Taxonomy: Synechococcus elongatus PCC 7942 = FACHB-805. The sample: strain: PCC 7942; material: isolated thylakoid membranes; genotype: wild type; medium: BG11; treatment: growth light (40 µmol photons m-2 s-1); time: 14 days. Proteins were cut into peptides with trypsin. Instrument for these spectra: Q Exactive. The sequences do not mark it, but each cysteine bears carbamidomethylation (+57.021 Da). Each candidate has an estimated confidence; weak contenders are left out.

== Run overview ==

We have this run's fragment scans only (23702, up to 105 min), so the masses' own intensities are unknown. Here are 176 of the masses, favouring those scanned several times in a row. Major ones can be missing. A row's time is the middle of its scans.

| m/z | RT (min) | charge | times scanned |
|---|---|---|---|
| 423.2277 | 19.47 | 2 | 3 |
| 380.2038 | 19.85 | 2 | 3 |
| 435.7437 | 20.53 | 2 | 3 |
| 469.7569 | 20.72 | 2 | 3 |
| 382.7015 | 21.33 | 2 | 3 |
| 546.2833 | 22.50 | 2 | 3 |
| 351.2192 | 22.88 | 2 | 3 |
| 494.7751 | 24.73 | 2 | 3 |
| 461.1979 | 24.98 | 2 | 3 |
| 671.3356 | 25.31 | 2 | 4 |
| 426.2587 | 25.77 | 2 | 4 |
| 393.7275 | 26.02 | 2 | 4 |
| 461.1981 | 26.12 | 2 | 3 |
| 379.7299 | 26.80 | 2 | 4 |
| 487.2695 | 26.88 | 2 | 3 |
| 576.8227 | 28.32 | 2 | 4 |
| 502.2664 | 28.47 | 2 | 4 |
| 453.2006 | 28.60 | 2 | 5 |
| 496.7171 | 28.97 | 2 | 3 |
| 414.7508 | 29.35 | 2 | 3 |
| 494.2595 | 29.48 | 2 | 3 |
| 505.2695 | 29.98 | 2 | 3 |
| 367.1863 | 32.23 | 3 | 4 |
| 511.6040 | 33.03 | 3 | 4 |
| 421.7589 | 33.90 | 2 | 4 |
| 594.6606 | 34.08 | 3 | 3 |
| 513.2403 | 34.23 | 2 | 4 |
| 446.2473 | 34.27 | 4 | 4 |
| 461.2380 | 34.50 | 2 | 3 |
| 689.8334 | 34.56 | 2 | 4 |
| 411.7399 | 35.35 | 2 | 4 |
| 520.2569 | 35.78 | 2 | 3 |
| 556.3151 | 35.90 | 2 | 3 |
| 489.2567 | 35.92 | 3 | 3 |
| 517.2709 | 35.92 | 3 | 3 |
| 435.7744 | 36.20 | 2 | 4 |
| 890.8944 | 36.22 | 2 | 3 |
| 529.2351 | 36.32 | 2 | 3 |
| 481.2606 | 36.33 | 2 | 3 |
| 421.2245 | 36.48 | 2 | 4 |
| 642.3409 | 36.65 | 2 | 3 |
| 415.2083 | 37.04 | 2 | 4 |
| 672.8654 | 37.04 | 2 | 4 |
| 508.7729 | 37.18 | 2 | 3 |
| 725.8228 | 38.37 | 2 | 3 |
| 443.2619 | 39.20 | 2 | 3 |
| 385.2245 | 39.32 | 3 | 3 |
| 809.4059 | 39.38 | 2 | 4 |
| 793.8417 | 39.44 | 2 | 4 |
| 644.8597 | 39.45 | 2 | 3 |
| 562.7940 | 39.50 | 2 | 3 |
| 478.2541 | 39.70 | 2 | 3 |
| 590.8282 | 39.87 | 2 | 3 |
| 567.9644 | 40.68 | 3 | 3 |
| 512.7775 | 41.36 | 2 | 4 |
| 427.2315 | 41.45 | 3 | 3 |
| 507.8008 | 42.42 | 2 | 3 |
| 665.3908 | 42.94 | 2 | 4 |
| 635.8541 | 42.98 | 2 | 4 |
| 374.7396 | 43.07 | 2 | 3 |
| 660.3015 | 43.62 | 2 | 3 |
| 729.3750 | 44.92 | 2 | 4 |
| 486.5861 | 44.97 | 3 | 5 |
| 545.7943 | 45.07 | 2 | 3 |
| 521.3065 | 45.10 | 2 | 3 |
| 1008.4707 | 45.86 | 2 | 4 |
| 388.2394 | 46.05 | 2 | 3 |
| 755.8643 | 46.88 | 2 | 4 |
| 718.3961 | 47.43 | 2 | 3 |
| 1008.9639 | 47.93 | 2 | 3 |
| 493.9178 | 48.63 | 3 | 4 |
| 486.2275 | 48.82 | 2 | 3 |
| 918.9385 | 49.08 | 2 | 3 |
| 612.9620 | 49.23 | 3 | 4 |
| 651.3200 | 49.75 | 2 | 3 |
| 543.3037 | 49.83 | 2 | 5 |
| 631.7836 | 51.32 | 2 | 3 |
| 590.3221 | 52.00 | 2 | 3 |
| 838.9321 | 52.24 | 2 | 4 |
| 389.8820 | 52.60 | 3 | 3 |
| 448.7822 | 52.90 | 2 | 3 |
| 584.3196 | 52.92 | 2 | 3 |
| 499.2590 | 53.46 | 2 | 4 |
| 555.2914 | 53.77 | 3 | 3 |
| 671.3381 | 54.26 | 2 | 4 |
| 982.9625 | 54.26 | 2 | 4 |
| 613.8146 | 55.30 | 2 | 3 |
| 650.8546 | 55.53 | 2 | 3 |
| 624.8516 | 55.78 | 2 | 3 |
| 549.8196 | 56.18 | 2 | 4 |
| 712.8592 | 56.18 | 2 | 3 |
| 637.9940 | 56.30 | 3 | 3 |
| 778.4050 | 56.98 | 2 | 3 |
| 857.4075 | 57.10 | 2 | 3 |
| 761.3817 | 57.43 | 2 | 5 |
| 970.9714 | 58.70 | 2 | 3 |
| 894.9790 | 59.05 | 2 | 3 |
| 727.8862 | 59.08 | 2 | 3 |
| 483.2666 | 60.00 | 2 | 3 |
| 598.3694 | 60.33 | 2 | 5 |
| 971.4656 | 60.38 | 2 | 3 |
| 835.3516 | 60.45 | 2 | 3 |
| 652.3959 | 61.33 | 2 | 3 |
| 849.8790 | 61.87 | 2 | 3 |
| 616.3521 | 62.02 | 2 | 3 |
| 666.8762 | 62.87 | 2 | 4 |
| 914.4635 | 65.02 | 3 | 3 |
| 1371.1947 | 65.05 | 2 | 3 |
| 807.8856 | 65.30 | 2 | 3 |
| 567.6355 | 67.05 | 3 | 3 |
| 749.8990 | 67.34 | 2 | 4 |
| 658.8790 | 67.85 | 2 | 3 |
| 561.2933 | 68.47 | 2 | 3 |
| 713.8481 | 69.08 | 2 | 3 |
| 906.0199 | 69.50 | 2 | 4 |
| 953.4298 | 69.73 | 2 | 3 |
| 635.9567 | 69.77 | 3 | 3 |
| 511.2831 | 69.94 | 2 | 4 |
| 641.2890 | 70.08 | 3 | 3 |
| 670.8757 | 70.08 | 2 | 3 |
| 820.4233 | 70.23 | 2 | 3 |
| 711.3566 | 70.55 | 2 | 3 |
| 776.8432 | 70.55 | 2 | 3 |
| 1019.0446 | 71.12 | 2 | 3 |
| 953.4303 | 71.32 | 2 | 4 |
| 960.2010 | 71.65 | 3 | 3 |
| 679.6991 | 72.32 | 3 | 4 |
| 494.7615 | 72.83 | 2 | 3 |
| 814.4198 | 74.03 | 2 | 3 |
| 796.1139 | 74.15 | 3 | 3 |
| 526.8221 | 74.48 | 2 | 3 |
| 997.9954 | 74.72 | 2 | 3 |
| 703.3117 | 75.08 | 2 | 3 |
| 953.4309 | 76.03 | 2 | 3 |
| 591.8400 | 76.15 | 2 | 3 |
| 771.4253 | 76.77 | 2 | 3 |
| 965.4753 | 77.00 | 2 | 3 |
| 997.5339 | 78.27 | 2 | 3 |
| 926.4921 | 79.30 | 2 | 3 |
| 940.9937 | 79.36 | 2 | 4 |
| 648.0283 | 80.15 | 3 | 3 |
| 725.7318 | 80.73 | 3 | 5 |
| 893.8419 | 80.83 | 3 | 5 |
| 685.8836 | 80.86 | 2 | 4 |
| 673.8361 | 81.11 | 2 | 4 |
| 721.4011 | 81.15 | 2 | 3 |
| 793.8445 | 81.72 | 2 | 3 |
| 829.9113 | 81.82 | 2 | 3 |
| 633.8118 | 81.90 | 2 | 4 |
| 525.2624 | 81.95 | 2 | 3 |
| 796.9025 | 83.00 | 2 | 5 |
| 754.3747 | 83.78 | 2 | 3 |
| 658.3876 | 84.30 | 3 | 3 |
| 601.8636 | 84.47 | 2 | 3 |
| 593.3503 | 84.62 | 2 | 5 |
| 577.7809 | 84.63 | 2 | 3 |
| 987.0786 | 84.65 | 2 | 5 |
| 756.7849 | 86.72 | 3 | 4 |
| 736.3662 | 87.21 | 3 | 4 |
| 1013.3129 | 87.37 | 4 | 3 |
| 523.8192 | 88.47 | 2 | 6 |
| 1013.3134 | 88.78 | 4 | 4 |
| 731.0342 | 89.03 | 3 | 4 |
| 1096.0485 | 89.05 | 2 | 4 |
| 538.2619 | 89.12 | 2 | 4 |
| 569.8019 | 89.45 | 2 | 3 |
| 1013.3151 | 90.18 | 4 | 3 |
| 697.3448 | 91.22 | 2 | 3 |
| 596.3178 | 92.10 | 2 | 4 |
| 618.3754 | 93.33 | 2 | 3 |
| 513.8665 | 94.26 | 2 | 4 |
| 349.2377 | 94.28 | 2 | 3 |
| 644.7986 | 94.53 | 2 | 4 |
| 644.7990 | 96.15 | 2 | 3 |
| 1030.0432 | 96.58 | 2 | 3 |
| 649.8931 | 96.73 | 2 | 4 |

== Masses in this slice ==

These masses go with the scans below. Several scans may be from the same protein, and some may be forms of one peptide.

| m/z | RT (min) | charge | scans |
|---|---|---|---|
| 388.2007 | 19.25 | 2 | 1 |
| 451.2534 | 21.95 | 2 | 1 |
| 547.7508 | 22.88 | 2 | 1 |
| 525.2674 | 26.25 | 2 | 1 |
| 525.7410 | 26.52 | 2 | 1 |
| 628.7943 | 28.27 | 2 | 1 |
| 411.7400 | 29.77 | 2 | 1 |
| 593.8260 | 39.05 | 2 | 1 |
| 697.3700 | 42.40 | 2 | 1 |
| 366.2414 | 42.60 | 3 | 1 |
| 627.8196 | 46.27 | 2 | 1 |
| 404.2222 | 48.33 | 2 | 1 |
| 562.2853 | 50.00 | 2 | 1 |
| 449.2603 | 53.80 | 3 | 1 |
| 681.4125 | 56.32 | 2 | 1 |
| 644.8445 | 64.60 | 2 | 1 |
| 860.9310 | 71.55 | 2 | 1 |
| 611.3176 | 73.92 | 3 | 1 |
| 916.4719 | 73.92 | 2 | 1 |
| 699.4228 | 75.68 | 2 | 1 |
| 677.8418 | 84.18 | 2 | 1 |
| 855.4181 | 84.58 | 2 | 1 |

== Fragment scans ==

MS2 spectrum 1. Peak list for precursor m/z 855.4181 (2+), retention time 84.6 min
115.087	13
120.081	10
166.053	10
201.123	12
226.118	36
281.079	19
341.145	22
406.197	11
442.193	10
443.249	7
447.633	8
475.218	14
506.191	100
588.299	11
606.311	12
Explained peaks:
166.05 → y(1)
281.08 → y(2)
506.19 → y(4)
201.12 → b(2)
443.25 → b(4)
606.31 → b(5)
442.19 → y(4)-CH4SO
588.30 → b(5)-H2O
226.12 → PQ internal
341.15 → PQD internal
406.20 → IEY internal
Proposed peptides:
- SLIEYLVESGLPQDM(+15.99) (prob. 90%)
Protein: ANL02 (Synpcc7942_B2656, Q8KUX3)

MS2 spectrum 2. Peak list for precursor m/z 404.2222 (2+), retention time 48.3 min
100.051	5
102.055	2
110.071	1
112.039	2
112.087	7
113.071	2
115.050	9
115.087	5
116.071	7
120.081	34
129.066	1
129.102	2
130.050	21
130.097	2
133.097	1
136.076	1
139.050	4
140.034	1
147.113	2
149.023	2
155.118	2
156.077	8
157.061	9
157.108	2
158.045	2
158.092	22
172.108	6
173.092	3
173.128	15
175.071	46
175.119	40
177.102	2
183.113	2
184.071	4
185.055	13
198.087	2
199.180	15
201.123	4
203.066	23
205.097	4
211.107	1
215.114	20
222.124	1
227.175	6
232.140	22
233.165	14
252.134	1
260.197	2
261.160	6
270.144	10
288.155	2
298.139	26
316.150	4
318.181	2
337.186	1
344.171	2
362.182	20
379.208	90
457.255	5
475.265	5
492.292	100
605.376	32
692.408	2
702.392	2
Explained peaks:
175.12 → y(1)
232.14 → y(2)
379.21 → y(3)
492.29 → y(4)
605.38 → y(5)
692.41 → y(6)
203.07 → b(2)
316.15 → b(3)
157.11 → y(1)-H2O
158.09 → y(1)-NH3
215.11 → y(2)-NH3
362.18 → y(3)-NH3
475.27 → y(4)-NH3
185.06 → b(2)-H2O
298.14 → b(3)-H2O
175.07 → a(2)
288.16 → a(3)
173.13 → SL-CO internal
177.10 → FG-CO internal
183.11 → SL-H2O internal
199.18 → LL-CO internal
201.12 → SL internal
205.10 → FG internal
227.18 → LL internal
233.17 → LF-CO internal
261.16 → LF internal
318.18 → LFG internal
112.09 → R-NH3 immonium
120.08 → F immonium
Proposed peptides:
- DSLLFGR (prob. 99%)
Protein: Heat shock protein DnaJ-like (Synpcc7942_2306, Q31KT3)

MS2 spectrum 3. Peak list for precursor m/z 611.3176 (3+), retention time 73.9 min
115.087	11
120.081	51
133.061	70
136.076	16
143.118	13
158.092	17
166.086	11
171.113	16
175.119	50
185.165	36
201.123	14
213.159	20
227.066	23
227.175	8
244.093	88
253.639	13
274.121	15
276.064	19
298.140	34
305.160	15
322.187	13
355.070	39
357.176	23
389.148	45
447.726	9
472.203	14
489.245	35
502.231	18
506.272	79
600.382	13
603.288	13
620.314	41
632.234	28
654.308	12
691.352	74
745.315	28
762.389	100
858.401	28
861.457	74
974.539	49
Explained peaks:
175.12 → y(1)
322.19 → y(2)
506.27 → y(4)
253.64 → y(4)²⁺
620.31 → y(5)
691.35 → y(6)
762.39 → y(7)
861.46 → y(8)
974.54 → y(9)
244.09 → b(2)
357.18 → b(3)
472.20 → b(4)
632.23 → b(5)
745.32 → b(6)
858.40 → b(7)
158.09 → y(1)-NH3
305.16 → y(2)-NH3
489.25 → y(4)-NH3
603.29 → y(5)-NH3
227.07 → b(2)-NH3
143.12 → VA-CO internal
171.11 → VA internal
185.17 → LV-CO internal
213.16 → LV internal
227.18 → LI internal
274.12 → CL internal
276.06 → DC internal
389.15 → IDC internal
502.23 → IDCL internal
120.08 → F immonium
Proposed peptides:
- DQIDCLILVAANPSFR (prob. 99%)
Protein: Circadian clock oscillator protein KaiA (kaiA, Q79PF6)

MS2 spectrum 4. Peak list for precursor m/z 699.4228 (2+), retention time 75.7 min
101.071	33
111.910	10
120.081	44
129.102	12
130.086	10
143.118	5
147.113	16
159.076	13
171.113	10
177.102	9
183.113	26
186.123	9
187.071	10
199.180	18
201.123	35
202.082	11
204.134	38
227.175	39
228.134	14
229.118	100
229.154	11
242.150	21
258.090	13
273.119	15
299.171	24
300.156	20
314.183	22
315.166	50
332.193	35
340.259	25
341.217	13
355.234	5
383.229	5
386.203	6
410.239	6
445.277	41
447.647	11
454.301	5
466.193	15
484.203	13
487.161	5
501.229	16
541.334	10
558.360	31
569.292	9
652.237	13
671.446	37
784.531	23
Explained peaks:
147.11 → y(1)
204.13 → y(2)
332.19 → y(3)
445.28 → y(4)
558.36 → y(5)
671.45 → y(6)
784.53 → y(7)
229.12 → b(2)
300.16 → b(3)
501.23 → b(5)
129.10 → y(1)-H2O
130.09 → y(1)-NH3
186.12 → y(2)-H2O
314.18 → y(3)-H2O
315.17 → y(3)-NH3
541.33 → y(5)-NH3
484.20 → b(5)-NH3
201.12 → a(2)
159.08 → AS internal
187.07 → DA internal
199.18 → LI-CO internal
202.08 → SN internal
227.18 → LI internal
228.13 → NL internal
242.15 → LQ internal
273.12 → ASN internal
299.17 → LQG internal
340.26 → LIL internal
341.22 → NLI internal
355.23 → LLQ internal
386.20 → ASNL internal
454.30 → NLIL internal
101.07 → Q immonium
Proposed peptides:
- IDASNLILLLQGK (prob. 99%)
Protein: ANL02 (Synpcc7942_B2656, Q8KUX3)

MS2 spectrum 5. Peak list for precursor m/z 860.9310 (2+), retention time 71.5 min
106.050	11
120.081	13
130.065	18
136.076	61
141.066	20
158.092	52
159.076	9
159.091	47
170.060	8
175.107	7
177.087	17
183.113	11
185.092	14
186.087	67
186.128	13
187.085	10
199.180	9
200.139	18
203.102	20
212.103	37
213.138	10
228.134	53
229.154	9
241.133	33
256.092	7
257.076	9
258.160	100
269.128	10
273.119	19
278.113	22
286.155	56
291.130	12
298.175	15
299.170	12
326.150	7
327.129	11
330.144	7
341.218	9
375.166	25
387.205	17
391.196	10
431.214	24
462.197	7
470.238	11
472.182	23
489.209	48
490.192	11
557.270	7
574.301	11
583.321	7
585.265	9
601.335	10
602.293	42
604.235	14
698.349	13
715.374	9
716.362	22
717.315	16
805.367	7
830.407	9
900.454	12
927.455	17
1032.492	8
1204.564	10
Explained peaks: none
Proposed peptides: unidentified

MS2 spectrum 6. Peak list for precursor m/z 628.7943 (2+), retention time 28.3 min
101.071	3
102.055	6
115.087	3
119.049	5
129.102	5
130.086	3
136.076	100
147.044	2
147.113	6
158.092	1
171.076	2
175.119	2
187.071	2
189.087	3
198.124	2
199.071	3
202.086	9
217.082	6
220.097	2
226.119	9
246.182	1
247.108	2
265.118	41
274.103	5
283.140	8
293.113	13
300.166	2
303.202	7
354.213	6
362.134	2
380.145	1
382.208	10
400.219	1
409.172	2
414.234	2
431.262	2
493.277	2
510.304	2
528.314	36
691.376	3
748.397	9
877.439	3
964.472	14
Explained peaks:
147.11 → y(1)
246.18 → y(2)
303.20 → y(3)
431.26 → y(4)
528.31 → y(5)
691.38 → y(6)
748.40 → y(7)
877.44 → y(8)
964.47 → y(9)
293.11 → b(2)
380.15 → b(3)
129.10 → y(1)-H2O
130.09 → y(1)-NH3
414.23 → y(4)-NH3
362.13 → b(3)-H2O
265.12 → a(2)
187.07 → EG internal
189.09 → ES-CO internal
198.12 → PQ-CO internal
199.07 → ES-H2O internal
217.08 → ES internal
226.12 → PQ internal
274.10 → SEG internal
283.14 → PQG internal
382.21 → PQGV internal
101.07 → Q immonium
102.06 → E immonium
136.08 → Y immonium
Proposed peptides:
- YESEGYPQGVK (prob. 99%)
Protein: ANL02 (Synpcc7942_B2656, Q8KUX3)

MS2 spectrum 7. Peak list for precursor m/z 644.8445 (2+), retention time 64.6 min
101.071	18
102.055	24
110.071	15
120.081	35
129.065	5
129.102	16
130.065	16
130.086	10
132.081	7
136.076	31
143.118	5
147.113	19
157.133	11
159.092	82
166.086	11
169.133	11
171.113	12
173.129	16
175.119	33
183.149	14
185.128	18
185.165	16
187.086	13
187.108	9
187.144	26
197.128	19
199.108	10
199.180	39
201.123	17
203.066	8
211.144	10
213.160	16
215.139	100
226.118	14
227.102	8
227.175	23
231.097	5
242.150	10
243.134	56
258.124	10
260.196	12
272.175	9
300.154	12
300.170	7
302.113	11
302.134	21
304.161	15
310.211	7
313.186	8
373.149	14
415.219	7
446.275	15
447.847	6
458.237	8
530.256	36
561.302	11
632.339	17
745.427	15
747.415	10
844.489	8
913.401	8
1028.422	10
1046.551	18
Explained peaks:
147.11 → y(1)
260.20 → y(2)
446.28 → y(3)
561.30 → y(4)
632.34 → y(5)
745.43 → y(6)
844.49 → y(7)
1046.55 → y(9)
243.13 → b(2)
129.10 → y(1)-H2O
130.09 → y(1)-NH3
215.14 → a(2)
300.15 → LAD internal
302.13 → SDV internal
373.15 → ADW internal
415.22 → SDVL internal
102.06 → E immonium
159.09 → W immonium
Proposed peptides:
- LESDVLADWIK (prob. 99%)
Protein: ANL02 (Synpcc7942_B2656, Q8KUX3)

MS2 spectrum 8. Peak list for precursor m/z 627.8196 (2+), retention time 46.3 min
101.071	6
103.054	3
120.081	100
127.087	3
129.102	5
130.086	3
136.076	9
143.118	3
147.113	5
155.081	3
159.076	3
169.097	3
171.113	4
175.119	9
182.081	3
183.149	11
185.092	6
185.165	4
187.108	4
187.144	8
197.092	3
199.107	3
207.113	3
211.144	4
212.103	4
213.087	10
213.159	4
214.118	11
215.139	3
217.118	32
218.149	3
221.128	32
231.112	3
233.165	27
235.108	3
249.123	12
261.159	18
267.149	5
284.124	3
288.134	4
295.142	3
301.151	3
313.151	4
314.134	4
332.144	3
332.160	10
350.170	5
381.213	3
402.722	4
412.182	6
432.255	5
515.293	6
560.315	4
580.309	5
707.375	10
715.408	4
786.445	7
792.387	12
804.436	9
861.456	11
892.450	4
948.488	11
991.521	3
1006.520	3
Explained peaks:
175.12 → y(1)
432.26 → y(4)
560.32 → y(5)
707.38 → y(6)
804.44 → y(7)
402.72 → y(7)²⁺
861.46 → y(8)
948.49 → y(9)
159.08 → b(2)
288.13 → b(3)-H2O
101.07 → Q immonium
120.08 → F immonium
Proposed peptides:
- GTFSGPFQSGIR selected as M+1 (prob. 99%)
Protein: ANL02 (Synpcc7942_B2656, Q8KUX3)

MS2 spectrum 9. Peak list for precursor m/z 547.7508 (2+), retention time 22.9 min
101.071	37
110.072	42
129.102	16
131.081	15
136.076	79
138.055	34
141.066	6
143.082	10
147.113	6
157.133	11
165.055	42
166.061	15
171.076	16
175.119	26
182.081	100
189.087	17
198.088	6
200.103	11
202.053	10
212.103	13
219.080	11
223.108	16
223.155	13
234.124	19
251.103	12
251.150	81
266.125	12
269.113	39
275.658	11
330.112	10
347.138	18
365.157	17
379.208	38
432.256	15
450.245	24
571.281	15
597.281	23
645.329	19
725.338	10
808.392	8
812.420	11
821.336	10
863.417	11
Explained peaks:
182.08 → y(1)
269.11 → y(2)
251.15 → b(2)
379.21 → b(3)
450.25 → b(4)
597.28 → b(5)
725.34 → b(6)
251.10 → y(2)-H2O
223.16 → a(2)
171.08 → TS-H2O internal
189.09 → TS internal
200.10 → QA internal
219.08 → AM(+15.99) internal
266.13 → HQ internal
347.14 → QAM(+15.99) internal
101.07 → Q immonium
110.07 → H immonium
136.08 → Y immonium
Proposed peptides:
- LHQAM(+15.99)QTSY (prob. 99%)
Protein: Circadian clock oscillator protein KaiA (kaiA, Q79PF6)

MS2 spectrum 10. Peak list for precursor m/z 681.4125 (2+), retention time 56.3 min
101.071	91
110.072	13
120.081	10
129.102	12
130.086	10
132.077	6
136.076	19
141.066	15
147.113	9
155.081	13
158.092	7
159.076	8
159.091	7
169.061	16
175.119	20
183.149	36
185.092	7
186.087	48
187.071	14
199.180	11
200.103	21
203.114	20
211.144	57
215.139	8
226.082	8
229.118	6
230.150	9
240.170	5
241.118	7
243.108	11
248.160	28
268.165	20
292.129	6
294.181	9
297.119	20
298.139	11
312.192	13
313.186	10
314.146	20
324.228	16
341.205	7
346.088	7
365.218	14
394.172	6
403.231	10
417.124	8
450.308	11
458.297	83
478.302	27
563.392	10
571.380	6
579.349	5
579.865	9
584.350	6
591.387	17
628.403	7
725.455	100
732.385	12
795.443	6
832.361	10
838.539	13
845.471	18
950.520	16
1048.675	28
Explained peaks:
147.11 → y(1)
248.16 → y(2)
458.30 → y(4)
571.38 → y(5)
628.40 → y(6)
725.46 → y(7)
838.54 → y(8)
1048.68 → y(10)
186.09 → b(2)
314.15 → b(3)
129.10 → y(1)-H2O
130.09 → y(1)-NH3
230.15 → y(2)-H2O
579.87 → y(11)-H2O²⁺
169.06 → b(2)-NH3
297.12 → b(3)-NH3
394.17 → b(4)-NH3
158.09 → a(2)
268.17 → LPG internal
294.18 → PIT-H2O internal
312.19 → PIT internal
324.23 → PLL internal
365.22 → PGLP internal
478.30 → PLLPG internal
579.35 → PGLPIT internal
591.39 → PLLPGL internal
101.07 → Q immonium
Proposed peptides:
- ANQPLLPGLPITK (prob. 99%)
Protein: DUF2839 domain-containing protein (Synpcc7942_0658, Q31QH9)

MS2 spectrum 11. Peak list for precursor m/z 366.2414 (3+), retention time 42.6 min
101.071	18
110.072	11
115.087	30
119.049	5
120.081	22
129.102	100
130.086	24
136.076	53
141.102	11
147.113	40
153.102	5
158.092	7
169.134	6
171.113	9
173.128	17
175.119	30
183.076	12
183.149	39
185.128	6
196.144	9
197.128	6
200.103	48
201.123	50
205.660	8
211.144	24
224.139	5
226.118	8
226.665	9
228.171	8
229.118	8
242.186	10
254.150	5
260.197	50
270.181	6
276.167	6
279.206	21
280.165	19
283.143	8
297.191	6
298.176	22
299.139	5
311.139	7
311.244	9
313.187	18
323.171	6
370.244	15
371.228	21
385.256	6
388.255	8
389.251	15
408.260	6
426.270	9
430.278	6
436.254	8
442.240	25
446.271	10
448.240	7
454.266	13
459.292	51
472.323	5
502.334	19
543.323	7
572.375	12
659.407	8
Explained peaks:
147.11 → y(1)
260.20 → y(2)
388.26 → y(3)
459.29 → y(4)
572.38 → y(5)
659.41 → y(6)
228.17 → b(2)
129.10 → y(1)-H2O
130.09 → y(1)-NH3
242.19 → y(2)-H2O
370.24 → y(3)-H2O
371.23 → y(3)-NH3
426.27 → y(8)-H2O²⁺
211.14 → b(2)-NH3
280.17 → PLS-H2O internal
298.18 → PLS internal
313.19 → LAQ internal
101.07 → Q immonium
Proposed peptides:
- VKPLSLAQLK (prob. 99%)
Protein: Heat shock protein DnaJ-like (Synpcc7942_2306, Q31KT3)

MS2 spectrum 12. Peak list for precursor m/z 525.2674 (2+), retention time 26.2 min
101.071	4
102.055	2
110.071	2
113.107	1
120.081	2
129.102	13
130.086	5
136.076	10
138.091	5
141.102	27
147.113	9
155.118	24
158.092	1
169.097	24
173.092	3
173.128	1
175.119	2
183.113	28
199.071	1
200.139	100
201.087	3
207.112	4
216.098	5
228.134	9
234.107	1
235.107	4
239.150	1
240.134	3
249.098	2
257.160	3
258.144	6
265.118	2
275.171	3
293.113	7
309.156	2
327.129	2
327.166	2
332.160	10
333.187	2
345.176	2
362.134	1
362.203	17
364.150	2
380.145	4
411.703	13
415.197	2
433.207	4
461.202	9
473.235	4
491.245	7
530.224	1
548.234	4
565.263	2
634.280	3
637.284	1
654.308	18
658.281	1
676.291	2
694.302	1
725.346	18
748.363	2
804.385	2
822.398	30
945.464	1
Explained peaks:
147.11 → y(1)
275.17 → y(2)
362.20 → y(3)
491.25 → y(4)
654.31 → y(5)
725.35 → y(6)
822.40 → y(7)
411.70 → y(7)²⁺
228.13 → b(2)
129.10 → y(1)-H2O
130.09 → y(1)-NH3
257.16 → y(2)-H2O
258.14 → y(2)-NH3
345.18 → y(3)-NH3
473.24 → y(4)-H2O
637.28 → y(5)-NH3
804.39 → y(7)-H2O
200.14 → a(2)
141.10 → PA-CO internal
169.10 → PA internal
207.11 → AY-CO internal
216.10 → SQ internal
235.11 → AY internal
265.12 → YE-CO internal
293.11 → YE internal
332.16 → PAY internal
362.13 → YES-H2O internal
364.15 → AYE internal
380.15 → YES internal
461.20 → PAYE internal
548.23 → PAYES internal
676.29 → PAYESQ internal
101.07 → Q immonium
102.06 → E immonium
136.08 → Y immonium
Proposed peptides:
- NLPAYESQK (prob. 99%)
Protein: Circadian clock oscillator protein KaiA (kaiA, Q79PF6)

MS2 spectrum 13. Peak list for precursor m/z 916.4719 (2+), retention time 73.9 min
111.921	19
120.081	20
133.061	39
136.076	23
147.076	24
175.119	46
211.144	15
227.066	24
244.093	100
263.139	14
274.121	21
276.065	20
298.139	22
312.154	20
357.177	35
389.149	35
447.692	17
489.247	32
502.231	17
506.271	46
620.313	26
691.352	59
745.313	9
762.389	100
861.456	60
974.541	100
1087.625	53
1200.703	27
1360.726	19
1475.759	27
Same neutral mass as scan 3, at another charge and at about the same time. The peaks in common include scan 3's b(6), y(1), y(4), y(5), y(6), y(7), y(8) and y(9).
Explained peaks:
175.12 → y(1)
506.27 → y(4)
620.31 → y(5)
691.35 → y(6)
762.39 → y(7)
861.46 → y(8)
974.54 → y(9)
1087.63 → y(10)
1200.70 → y(11)
1475.76 → y(13)
244.09 → b(2)
357.18 → b(3)
745.31 → b(6)
489.25 → y(4)-NH3
227.07 → b(2)-NH3
274.12 → CL internal
276.07 → DC internal
389.15 → IDC internal
502.23 → IDCL internal
120.08 → F immonium
Proposed peptides:
- DQIDCLILVAANPSFR (prob. 99%)
Protein: Circadian clock oscillator protein KaiA (kaiA, Q79PF6)

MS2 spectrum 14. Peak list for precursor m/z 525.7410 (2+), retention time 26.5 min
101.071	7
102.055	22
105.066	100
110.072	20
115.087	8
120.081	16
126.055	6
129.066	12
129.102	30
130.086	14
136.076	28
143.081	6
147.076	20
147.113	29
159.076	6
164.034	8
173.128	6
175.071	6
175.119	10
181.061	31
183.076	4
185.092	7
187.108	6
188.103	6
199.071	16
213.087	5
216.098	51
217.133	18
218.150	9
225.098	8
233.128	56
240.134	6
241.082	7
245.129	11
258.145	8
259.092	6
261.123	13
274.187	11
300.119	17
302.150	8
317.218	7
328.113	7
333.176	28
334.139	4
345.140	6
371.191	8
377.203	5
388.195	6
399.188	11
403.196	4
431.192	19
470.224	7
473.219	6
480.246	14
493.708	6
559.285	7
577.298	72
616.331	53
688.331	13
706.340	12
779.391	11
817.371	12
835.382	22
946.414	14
Explained peaks:
147.11 → y(1)
333.18 → y(3)
480.25 → y(4)
577.30 → y(5)
706.34 → y(6)
835.38 → y(7)
216.10 → b(2)
345.14 → b(3)
129.10 → y(1)-H2O
130.09 → y(1)-NH3
258.15 → y(2)-H2O
559.29 → y(5)-H2O
688.33 → y(6)-H2O
817.37 → y(7)-H2O
946.41 → y(8)-NH3
473.22 → y(8)-H2O²⁺
199.07 → b(2)-NH3
328.11 → b(3)-NH3
188.10 → a(2)
302.15 → PFG internal
334.14 → FGE internal
431.19 → EPFG internal
101.07 → Q immonium
102.06 → E immonium
120.08 → F immonium
Proposed peptides:
- SQEEPFGEK (prob. 99%)
Protein: ANL02 (Synpcc7942_B2656, Q8KUX3)

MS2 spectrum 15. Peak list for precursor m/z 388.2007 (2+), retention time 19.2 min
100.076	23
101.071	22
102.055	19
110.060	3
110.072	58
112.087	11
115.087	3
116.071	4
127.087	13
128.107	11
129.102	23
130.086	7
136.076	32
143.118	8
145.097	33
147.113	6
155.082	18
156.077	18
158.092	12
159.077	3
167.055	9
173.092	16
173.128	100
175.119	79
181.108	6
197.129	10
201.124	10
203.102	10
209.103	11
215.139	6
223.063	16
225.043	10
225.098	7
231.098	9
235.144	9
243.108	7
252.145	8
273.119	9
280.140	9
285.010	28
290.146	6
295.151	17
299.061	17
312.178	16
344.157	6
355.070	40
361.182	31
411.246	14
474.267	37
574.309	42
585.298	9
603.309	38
Explained peaks:
175.12 → y(1)
290.15 → y(2)
361.18 → y(3)
474.27 → y(4)
603.31 → y(5)
173.09 → b(2)
158.09 → y(1)-NH3
273.12 → y(2)-NH3
344.16 → y(3)-NH3
585.30 → y(5)-H2O
155.08 → b(2)-H2O
145.10 → a(2)
102.06 → E immonium
112.09 → R-NH3 immonium
Proposed peptides:
- ATELADR (prob. 99%)
Protein: Heat shock protein DnaJ-like (Synpcc7942_2306, Q31KT3)

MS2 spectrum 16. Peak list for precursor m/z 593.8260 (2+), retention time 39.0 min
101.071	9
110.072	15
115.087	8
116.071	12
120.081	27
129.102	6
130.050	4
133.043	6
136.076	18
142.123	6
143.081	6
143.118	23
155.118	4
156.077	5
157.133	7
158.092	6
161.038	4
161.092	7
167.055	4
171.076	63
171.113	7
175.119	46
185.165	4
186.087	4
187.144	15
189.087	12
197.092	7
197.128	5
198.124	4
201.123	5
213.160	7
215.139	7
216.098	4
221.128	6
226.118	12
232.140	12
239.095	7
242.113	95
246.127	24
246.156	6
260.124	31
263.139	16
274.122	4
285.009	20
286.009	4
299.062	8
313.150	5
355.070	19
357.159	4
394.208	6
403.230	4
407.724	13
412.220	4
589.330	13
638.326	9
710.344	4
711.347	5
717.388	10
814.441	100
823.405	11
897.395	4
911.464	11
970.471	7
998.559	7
Explained peaks:
175.12 → y(1)
403.23 → y(3)
589.33 → y(5)
717.39 → y(6)
814.44 → y(7)
407.72 → y(7)²⁺
998.56 → y(9)
189.09 → b(2)
260.12 → b(3)
158.09 → y(1)-NH3
171.08 → b(2)-H2O
242.11 → b(3)-H2O
161.09 → a(2)
185.17 → VI-CO internal
198.12 → PQ-CO internal
213.16 → VI internal
216.10 → QS internal
226.12 → PQ internal
313.15 → PQS internal
412.22 → PQSV internal
101.07 → Q immonium
Proposed peptides:
- STALPQSVIDR (prob. 99%)
Protein: Heat shock protein DnaJ-like (Synpcc7942_2306, Q31KT3)

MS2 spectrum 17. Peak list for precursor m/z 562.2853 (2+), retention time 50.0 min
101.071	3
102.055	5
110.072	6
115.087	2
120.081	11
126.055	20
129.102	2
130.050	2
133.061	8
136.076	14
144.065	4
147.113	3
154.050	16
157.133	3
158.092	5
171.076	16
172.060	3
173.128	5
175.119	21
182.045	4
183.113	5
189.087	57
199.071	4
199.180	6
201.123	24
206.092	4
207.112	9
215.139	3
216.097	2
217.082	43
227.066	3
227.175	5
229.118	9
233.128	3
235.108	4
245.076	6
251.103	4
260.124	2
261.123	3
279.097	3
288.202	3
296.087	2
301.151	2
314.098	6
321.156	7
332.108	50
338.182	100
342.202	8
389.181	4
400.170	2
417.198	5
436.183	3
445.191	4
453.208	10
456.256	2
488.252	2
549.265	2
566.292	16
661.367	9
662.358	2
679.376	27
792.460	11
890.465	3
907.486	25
Explained peaks:
175.12 → y(1)
338.18 → y(2)
453.21 → y(3)
566.29 → y(4)
679.38 → y(5)
792.46 → y(6)
907.49 → y(7)
217.08 → b(2)
332.11 → b(3)
445.19 → b(4)
158.09 → y(1)-NH3
321.16 → y(2)-NH3
436.18 → y(3)-NH3
549.27 → y(4)-NH3
661.37 → y(5)-H2O
890.47 → y(7)-NH3
199.07 → b(2)-H2O
314.10 → b(3)-H2O
189.09 → a(2)
417.20 → a(4)
199.18 → IL-CO internal
201.12 → DI-CO internal
227.07 → ED-H2O internal
227.18 → IL internal
229.12 → DI internal
245.08 → ED internal
251.10 → DY-CO internal
279.10 → DY internal
342.20 → DIL internal
102.06 → E immonium
136.08 → Y immonium
Proposed peptides:
- SEDILLDYR (prob. 99%)
Protein: Circadian clock oscillator protein KaiA (kaiA, Q79PF6)

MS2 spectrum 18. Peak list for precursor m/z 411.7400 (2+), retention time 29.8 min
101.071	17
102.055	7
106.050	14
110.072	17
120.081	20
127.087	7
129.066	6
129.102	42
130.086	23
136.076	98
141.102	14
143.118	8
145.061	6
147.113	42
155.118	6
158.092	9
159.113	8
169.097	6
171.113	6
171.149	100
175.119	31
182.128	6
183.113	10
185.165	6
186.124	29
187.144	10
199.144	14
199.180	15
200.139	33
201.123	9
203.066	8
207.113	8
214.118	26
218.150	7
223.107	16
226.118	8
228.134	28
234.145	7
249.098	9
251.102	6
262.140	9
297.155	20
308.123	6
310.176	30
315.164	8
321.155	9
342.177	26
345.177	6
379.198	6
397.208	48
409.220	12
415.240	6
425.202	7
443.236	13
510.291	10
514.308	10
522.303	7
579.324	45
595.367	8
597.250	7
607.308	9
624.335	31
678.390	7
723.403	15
Explained peaks:
147.11 → y(1)
310.18 → y(2)
397.21 → y(3)
510.29 → y(4)
624.34 → y(5)
723.40 → y(6)
199.14 → b(2)
129.10 → y(1)-H2O
130.09 → y(1)-NH3
379.20 → y(3)-H2O
607.31 → y(5)-NH3
171.15 → a(2)
297.16 → NIS-H2O internal
315.16 → NIS internal
136.08 → Y immonium
Proposed peptides:
- VVNISYK (prob. 98%)
Protein: ANL02 (Synpcc7942_B2656, Q8KUX3)

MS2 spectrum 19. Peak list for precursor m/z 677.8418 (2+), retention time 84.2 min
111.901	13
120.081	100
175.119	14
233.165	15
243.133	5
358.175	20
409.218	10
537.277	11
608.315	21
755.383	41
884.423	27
Explained peaks:
175.12 → y(1)
409.22 → y(3)
537.28 → y(4)
608.32 → y(5)
755.38 → y(6)
884.42 → y(7)
358.18 → b(3)
243.13 → LE internal
120.08 → F immonium
Proposed peptides:
- (-17.03)-QVFLEFAQFSR (prob. 99%)
Protein: Heat shock protein DnaJ-like (Synpcc7942_2306, Q31KT3)

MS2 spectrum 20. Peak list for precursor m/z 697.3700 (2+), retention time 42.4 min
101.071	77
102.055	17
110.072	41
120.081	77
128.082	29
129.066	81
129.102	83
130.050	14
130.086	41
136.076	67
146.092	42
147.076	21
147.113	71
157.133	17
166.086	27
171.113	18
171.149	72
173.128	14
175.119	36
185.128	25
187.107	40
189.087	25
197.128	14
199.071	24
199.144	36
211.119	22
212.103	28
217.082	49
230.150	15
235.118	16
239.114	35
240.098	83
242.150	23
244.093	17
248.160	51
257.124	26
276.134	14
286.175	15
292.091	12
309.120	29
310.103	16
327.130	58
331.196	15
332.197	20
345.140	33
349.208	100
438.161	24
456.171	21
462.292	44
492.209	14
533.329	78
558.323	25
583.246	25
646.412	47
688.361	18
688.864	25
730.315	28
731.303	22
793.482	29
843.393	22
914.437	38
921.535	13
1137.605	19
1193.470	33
Explained peaks:
147.11 → y(1)
248.16 → y(2)
349.21 → y(3)
462.29 → y(4)
533.33 → y(5)
646.41 → y(6)
793.48 → y(7)
921.54 → y(8)
1137.61 → y(10)
257.12 → b(2)
129.10 → y(1)-H2O
130.09 → y(1)-NH3
230.15 → y(2)-H2O
331.20 → y(3)-H2O
239.11 → b(2)-H2O
240.10 → b(2)-NH3
327.13 → b(3)-NH3
456.17 → b(4)-NH3
583.25 → b(5)-H2O
730.32 → b(6)-H2O
731.30 → b(6)-NH3
843.39 → b(7)-H2O
914.44 → b(8)-H2O
101.07 → a(1)
688.36 → parent-H2O²⁺
157.13 → IA-CO internal
185.13 → IA internal
189.09 → SE-CO internal
199.07 → SE-H2O internal
217.08 → SE internal
276.13 → QF internal
286.18 → AIT internal
332.20 → FIA internal
345.14 → QSE internal
492.21 → SEQF internal
102.06 → E immonium
120.08 → F immonium
688.86 → parent-H2O²⁺ iso1
Proposed peptides:
- QQSEQFIAITTK (prob. 99%)
Protein: DUF2839 domain-containing protein (Synpcc7942_0658, Q31QH9)

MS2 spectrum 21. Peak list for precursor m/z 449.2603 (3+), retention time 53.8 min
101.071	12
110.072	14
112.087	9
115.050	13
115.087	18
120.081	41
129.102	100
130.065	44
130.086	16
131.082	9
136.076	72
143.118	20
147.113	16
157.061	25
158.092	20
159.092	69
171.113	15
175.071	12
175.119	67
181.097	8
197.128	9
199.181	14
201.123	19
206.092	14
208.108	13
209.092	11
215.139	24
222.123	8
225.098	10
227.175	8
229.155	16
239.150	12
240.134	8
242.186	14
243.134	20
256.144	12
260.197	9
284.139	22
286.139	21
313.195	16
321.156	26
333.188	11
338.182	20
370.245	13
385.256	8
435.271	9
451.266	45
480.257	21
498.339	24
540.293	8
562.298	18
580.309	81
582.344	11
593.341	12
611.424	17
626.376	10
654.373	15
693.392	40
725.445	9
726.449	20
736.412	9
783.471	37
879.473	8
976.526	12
Explained peaks:
175.12 → y(1)
338.18 → y(2)
451.27 → y(3)
580.31 → y(4)
693.39 → y(5)
879.47 → y(6)
976.53 → y(7)
242.19 → b(2)
370.25 → b(3)
158.09 → y(1)-NH3
321.16 → y(2)-NH3
562.30 → y(4)-H2O
480.26 → y(7)-NH3²⁺
540.29 → KQPW internal
101.07 → Q immonium
112.09 → R-NH3 immonium
136.08 → Y immonium
159.09 → W immonium
Proposed peptides:
- LKQPWLELYR (prob. 99%)
Protein: Heat shock protein DnaJ-like (Synpcc7942_2306, Q31KT3)

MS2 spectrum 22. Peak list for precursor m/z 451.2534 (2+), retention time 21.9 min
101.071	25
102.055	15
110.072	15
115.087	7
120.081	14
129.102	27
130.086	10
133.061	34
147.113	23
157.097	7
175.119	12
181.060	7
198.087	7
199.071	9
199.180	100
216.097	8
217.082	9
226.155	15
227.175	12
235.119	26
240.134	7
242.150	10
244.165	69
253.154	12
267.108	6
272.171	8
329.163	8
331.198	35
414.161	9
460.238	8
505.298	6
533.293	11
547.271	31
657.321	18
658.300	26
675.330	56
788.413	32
Explained peaks:
147.11 → y(1)
244.17 → y(2)
331.20 → y(3)
460.24 → y(4)
547.27 → y(5)
675.33 → y(6)
788.41 → y(7)
227.18 → b(2)
129.10 → y(1)-H2O
130.09 → y(1)-NH3
226.16 → y(2)-H2O
657.32 → y(6)-H2O
658.30 → y(6)-NH3
329.16 → y(6)-H2O²⁺
199.18 → a(2)
198.09 → QS-H2O internal
199.07 → SE-H2O internal
216.10 → QS internal
217.08 → SE internal
242.15 → LQ internal
101.07 → Q immonium
102.06 → E immonium
Proposed peptides:
- ILQSESPK (prob. 99%)
Protein: ANL02 (Synpcc7942_B2656, Q8KUX3)

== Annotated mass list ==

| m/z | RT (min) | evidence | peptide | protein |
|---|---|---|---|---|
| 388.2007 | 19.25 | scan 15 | ATELADR | Heat shock protein DnaJ-like (Q31KT3) |
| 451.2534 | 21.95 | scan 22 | ILQSESPK | ANL02 (Q8KUX3) |
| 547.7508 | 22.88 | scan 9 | LHQAM(+15.99)QTSY | kaiA |
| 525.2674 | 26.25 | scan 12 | NLPAYESQK | kaiA |
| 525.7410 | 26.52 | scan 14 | SQEEPFGEK | ANL02 (Q8KUX3) |
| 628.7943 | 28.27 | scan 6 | YESEGYPQGVK | ANL02 (Q8KUX3) |
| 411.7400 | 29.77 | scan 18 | VVNISYK | ANL02 (Q8KUX3) |
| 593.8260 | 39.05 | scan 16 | STALPQSVIDR | Heat shock protein DnaJ-like (Q31KT3) |
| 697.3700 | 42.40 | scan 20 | QQSEQFIAITTK | DUF2839 domain-containing protein (Q31QH9) |
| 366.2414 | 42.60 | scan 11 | VKPLSLAQLK | Heat shock protein DnaJ-like (Q31KT3) |
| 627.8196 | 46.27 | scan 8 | GTFSGPFQSGIR selected as M+1 | ANL02 (Q8KUX3) |
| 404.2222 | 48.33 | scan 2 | DSLLFGR | Heat shock protein DnaJ-like (Q31KT3) |
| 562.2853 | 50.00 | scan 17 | SEDILLDYR | kaiA |
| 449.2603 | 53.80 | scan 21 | LKQPWLELYR | Heat shock protein DnaJ-like (Q31KT3) |
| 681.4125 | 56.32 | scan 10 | ANQPLLPGLPITK | DUF2839 domain-containing protein (Q31QH9) |
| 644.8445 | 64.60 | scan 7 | LESDVLADWIK | ANL02 (Q8KUX3) |
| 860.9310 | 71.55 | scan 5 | unassigned | - |
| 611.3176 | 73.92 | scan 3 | DQIDCLILVAANPSFR | kaiA |
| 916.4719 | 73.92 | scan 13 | DQIDCLILVAANPSFR | kaiA |
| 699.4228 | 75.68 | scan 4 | IDASNLILLLQGK | ANL02 (Q8KUX3) |
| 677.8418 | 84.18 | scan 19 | (-17.03)-QVFLEFAQFSR | Heat shock protein DnaJ-like (Q31KT3) |
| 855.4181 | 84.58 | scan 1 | SLIEYLVESGLPQDM(+15.99) | ANL02 (Q8KUX3) |

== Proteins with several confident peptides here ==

- Scans 1, 4, 6, 7, 8, 14, 18 and 22: 8 peptides of ANL02 (Synpcc7942_B2656, Q8KUX3). These scans cover residues 32-53, 59-77, 121-133, 228-242 and 249-265 of its 304 residues.
- Scans 2, 11, 15, 16, 19 and 21: 6 peptides of Heat shock protein DnaJ-like (Synpcc7942_2306, Q31KT3). These scans cover residues 8-25, 31-41, 62-71, 105-114 and 189-195 of its 195 residues.
- Scans 3, 9, 12, 13 and 17: 4 peptides of Circadian clock oscillator protein KaiA (kaiA, Q79PF6). These scans cover residues 49-64, 181-198 and 254-262 of its 284 residues.
- Scans 10 and 20: 2 peptides of DUF2839 domain-containing protein (Synpcc7942_0658, Q31QH9). These scans cover residues 16-40 of its 70 residues.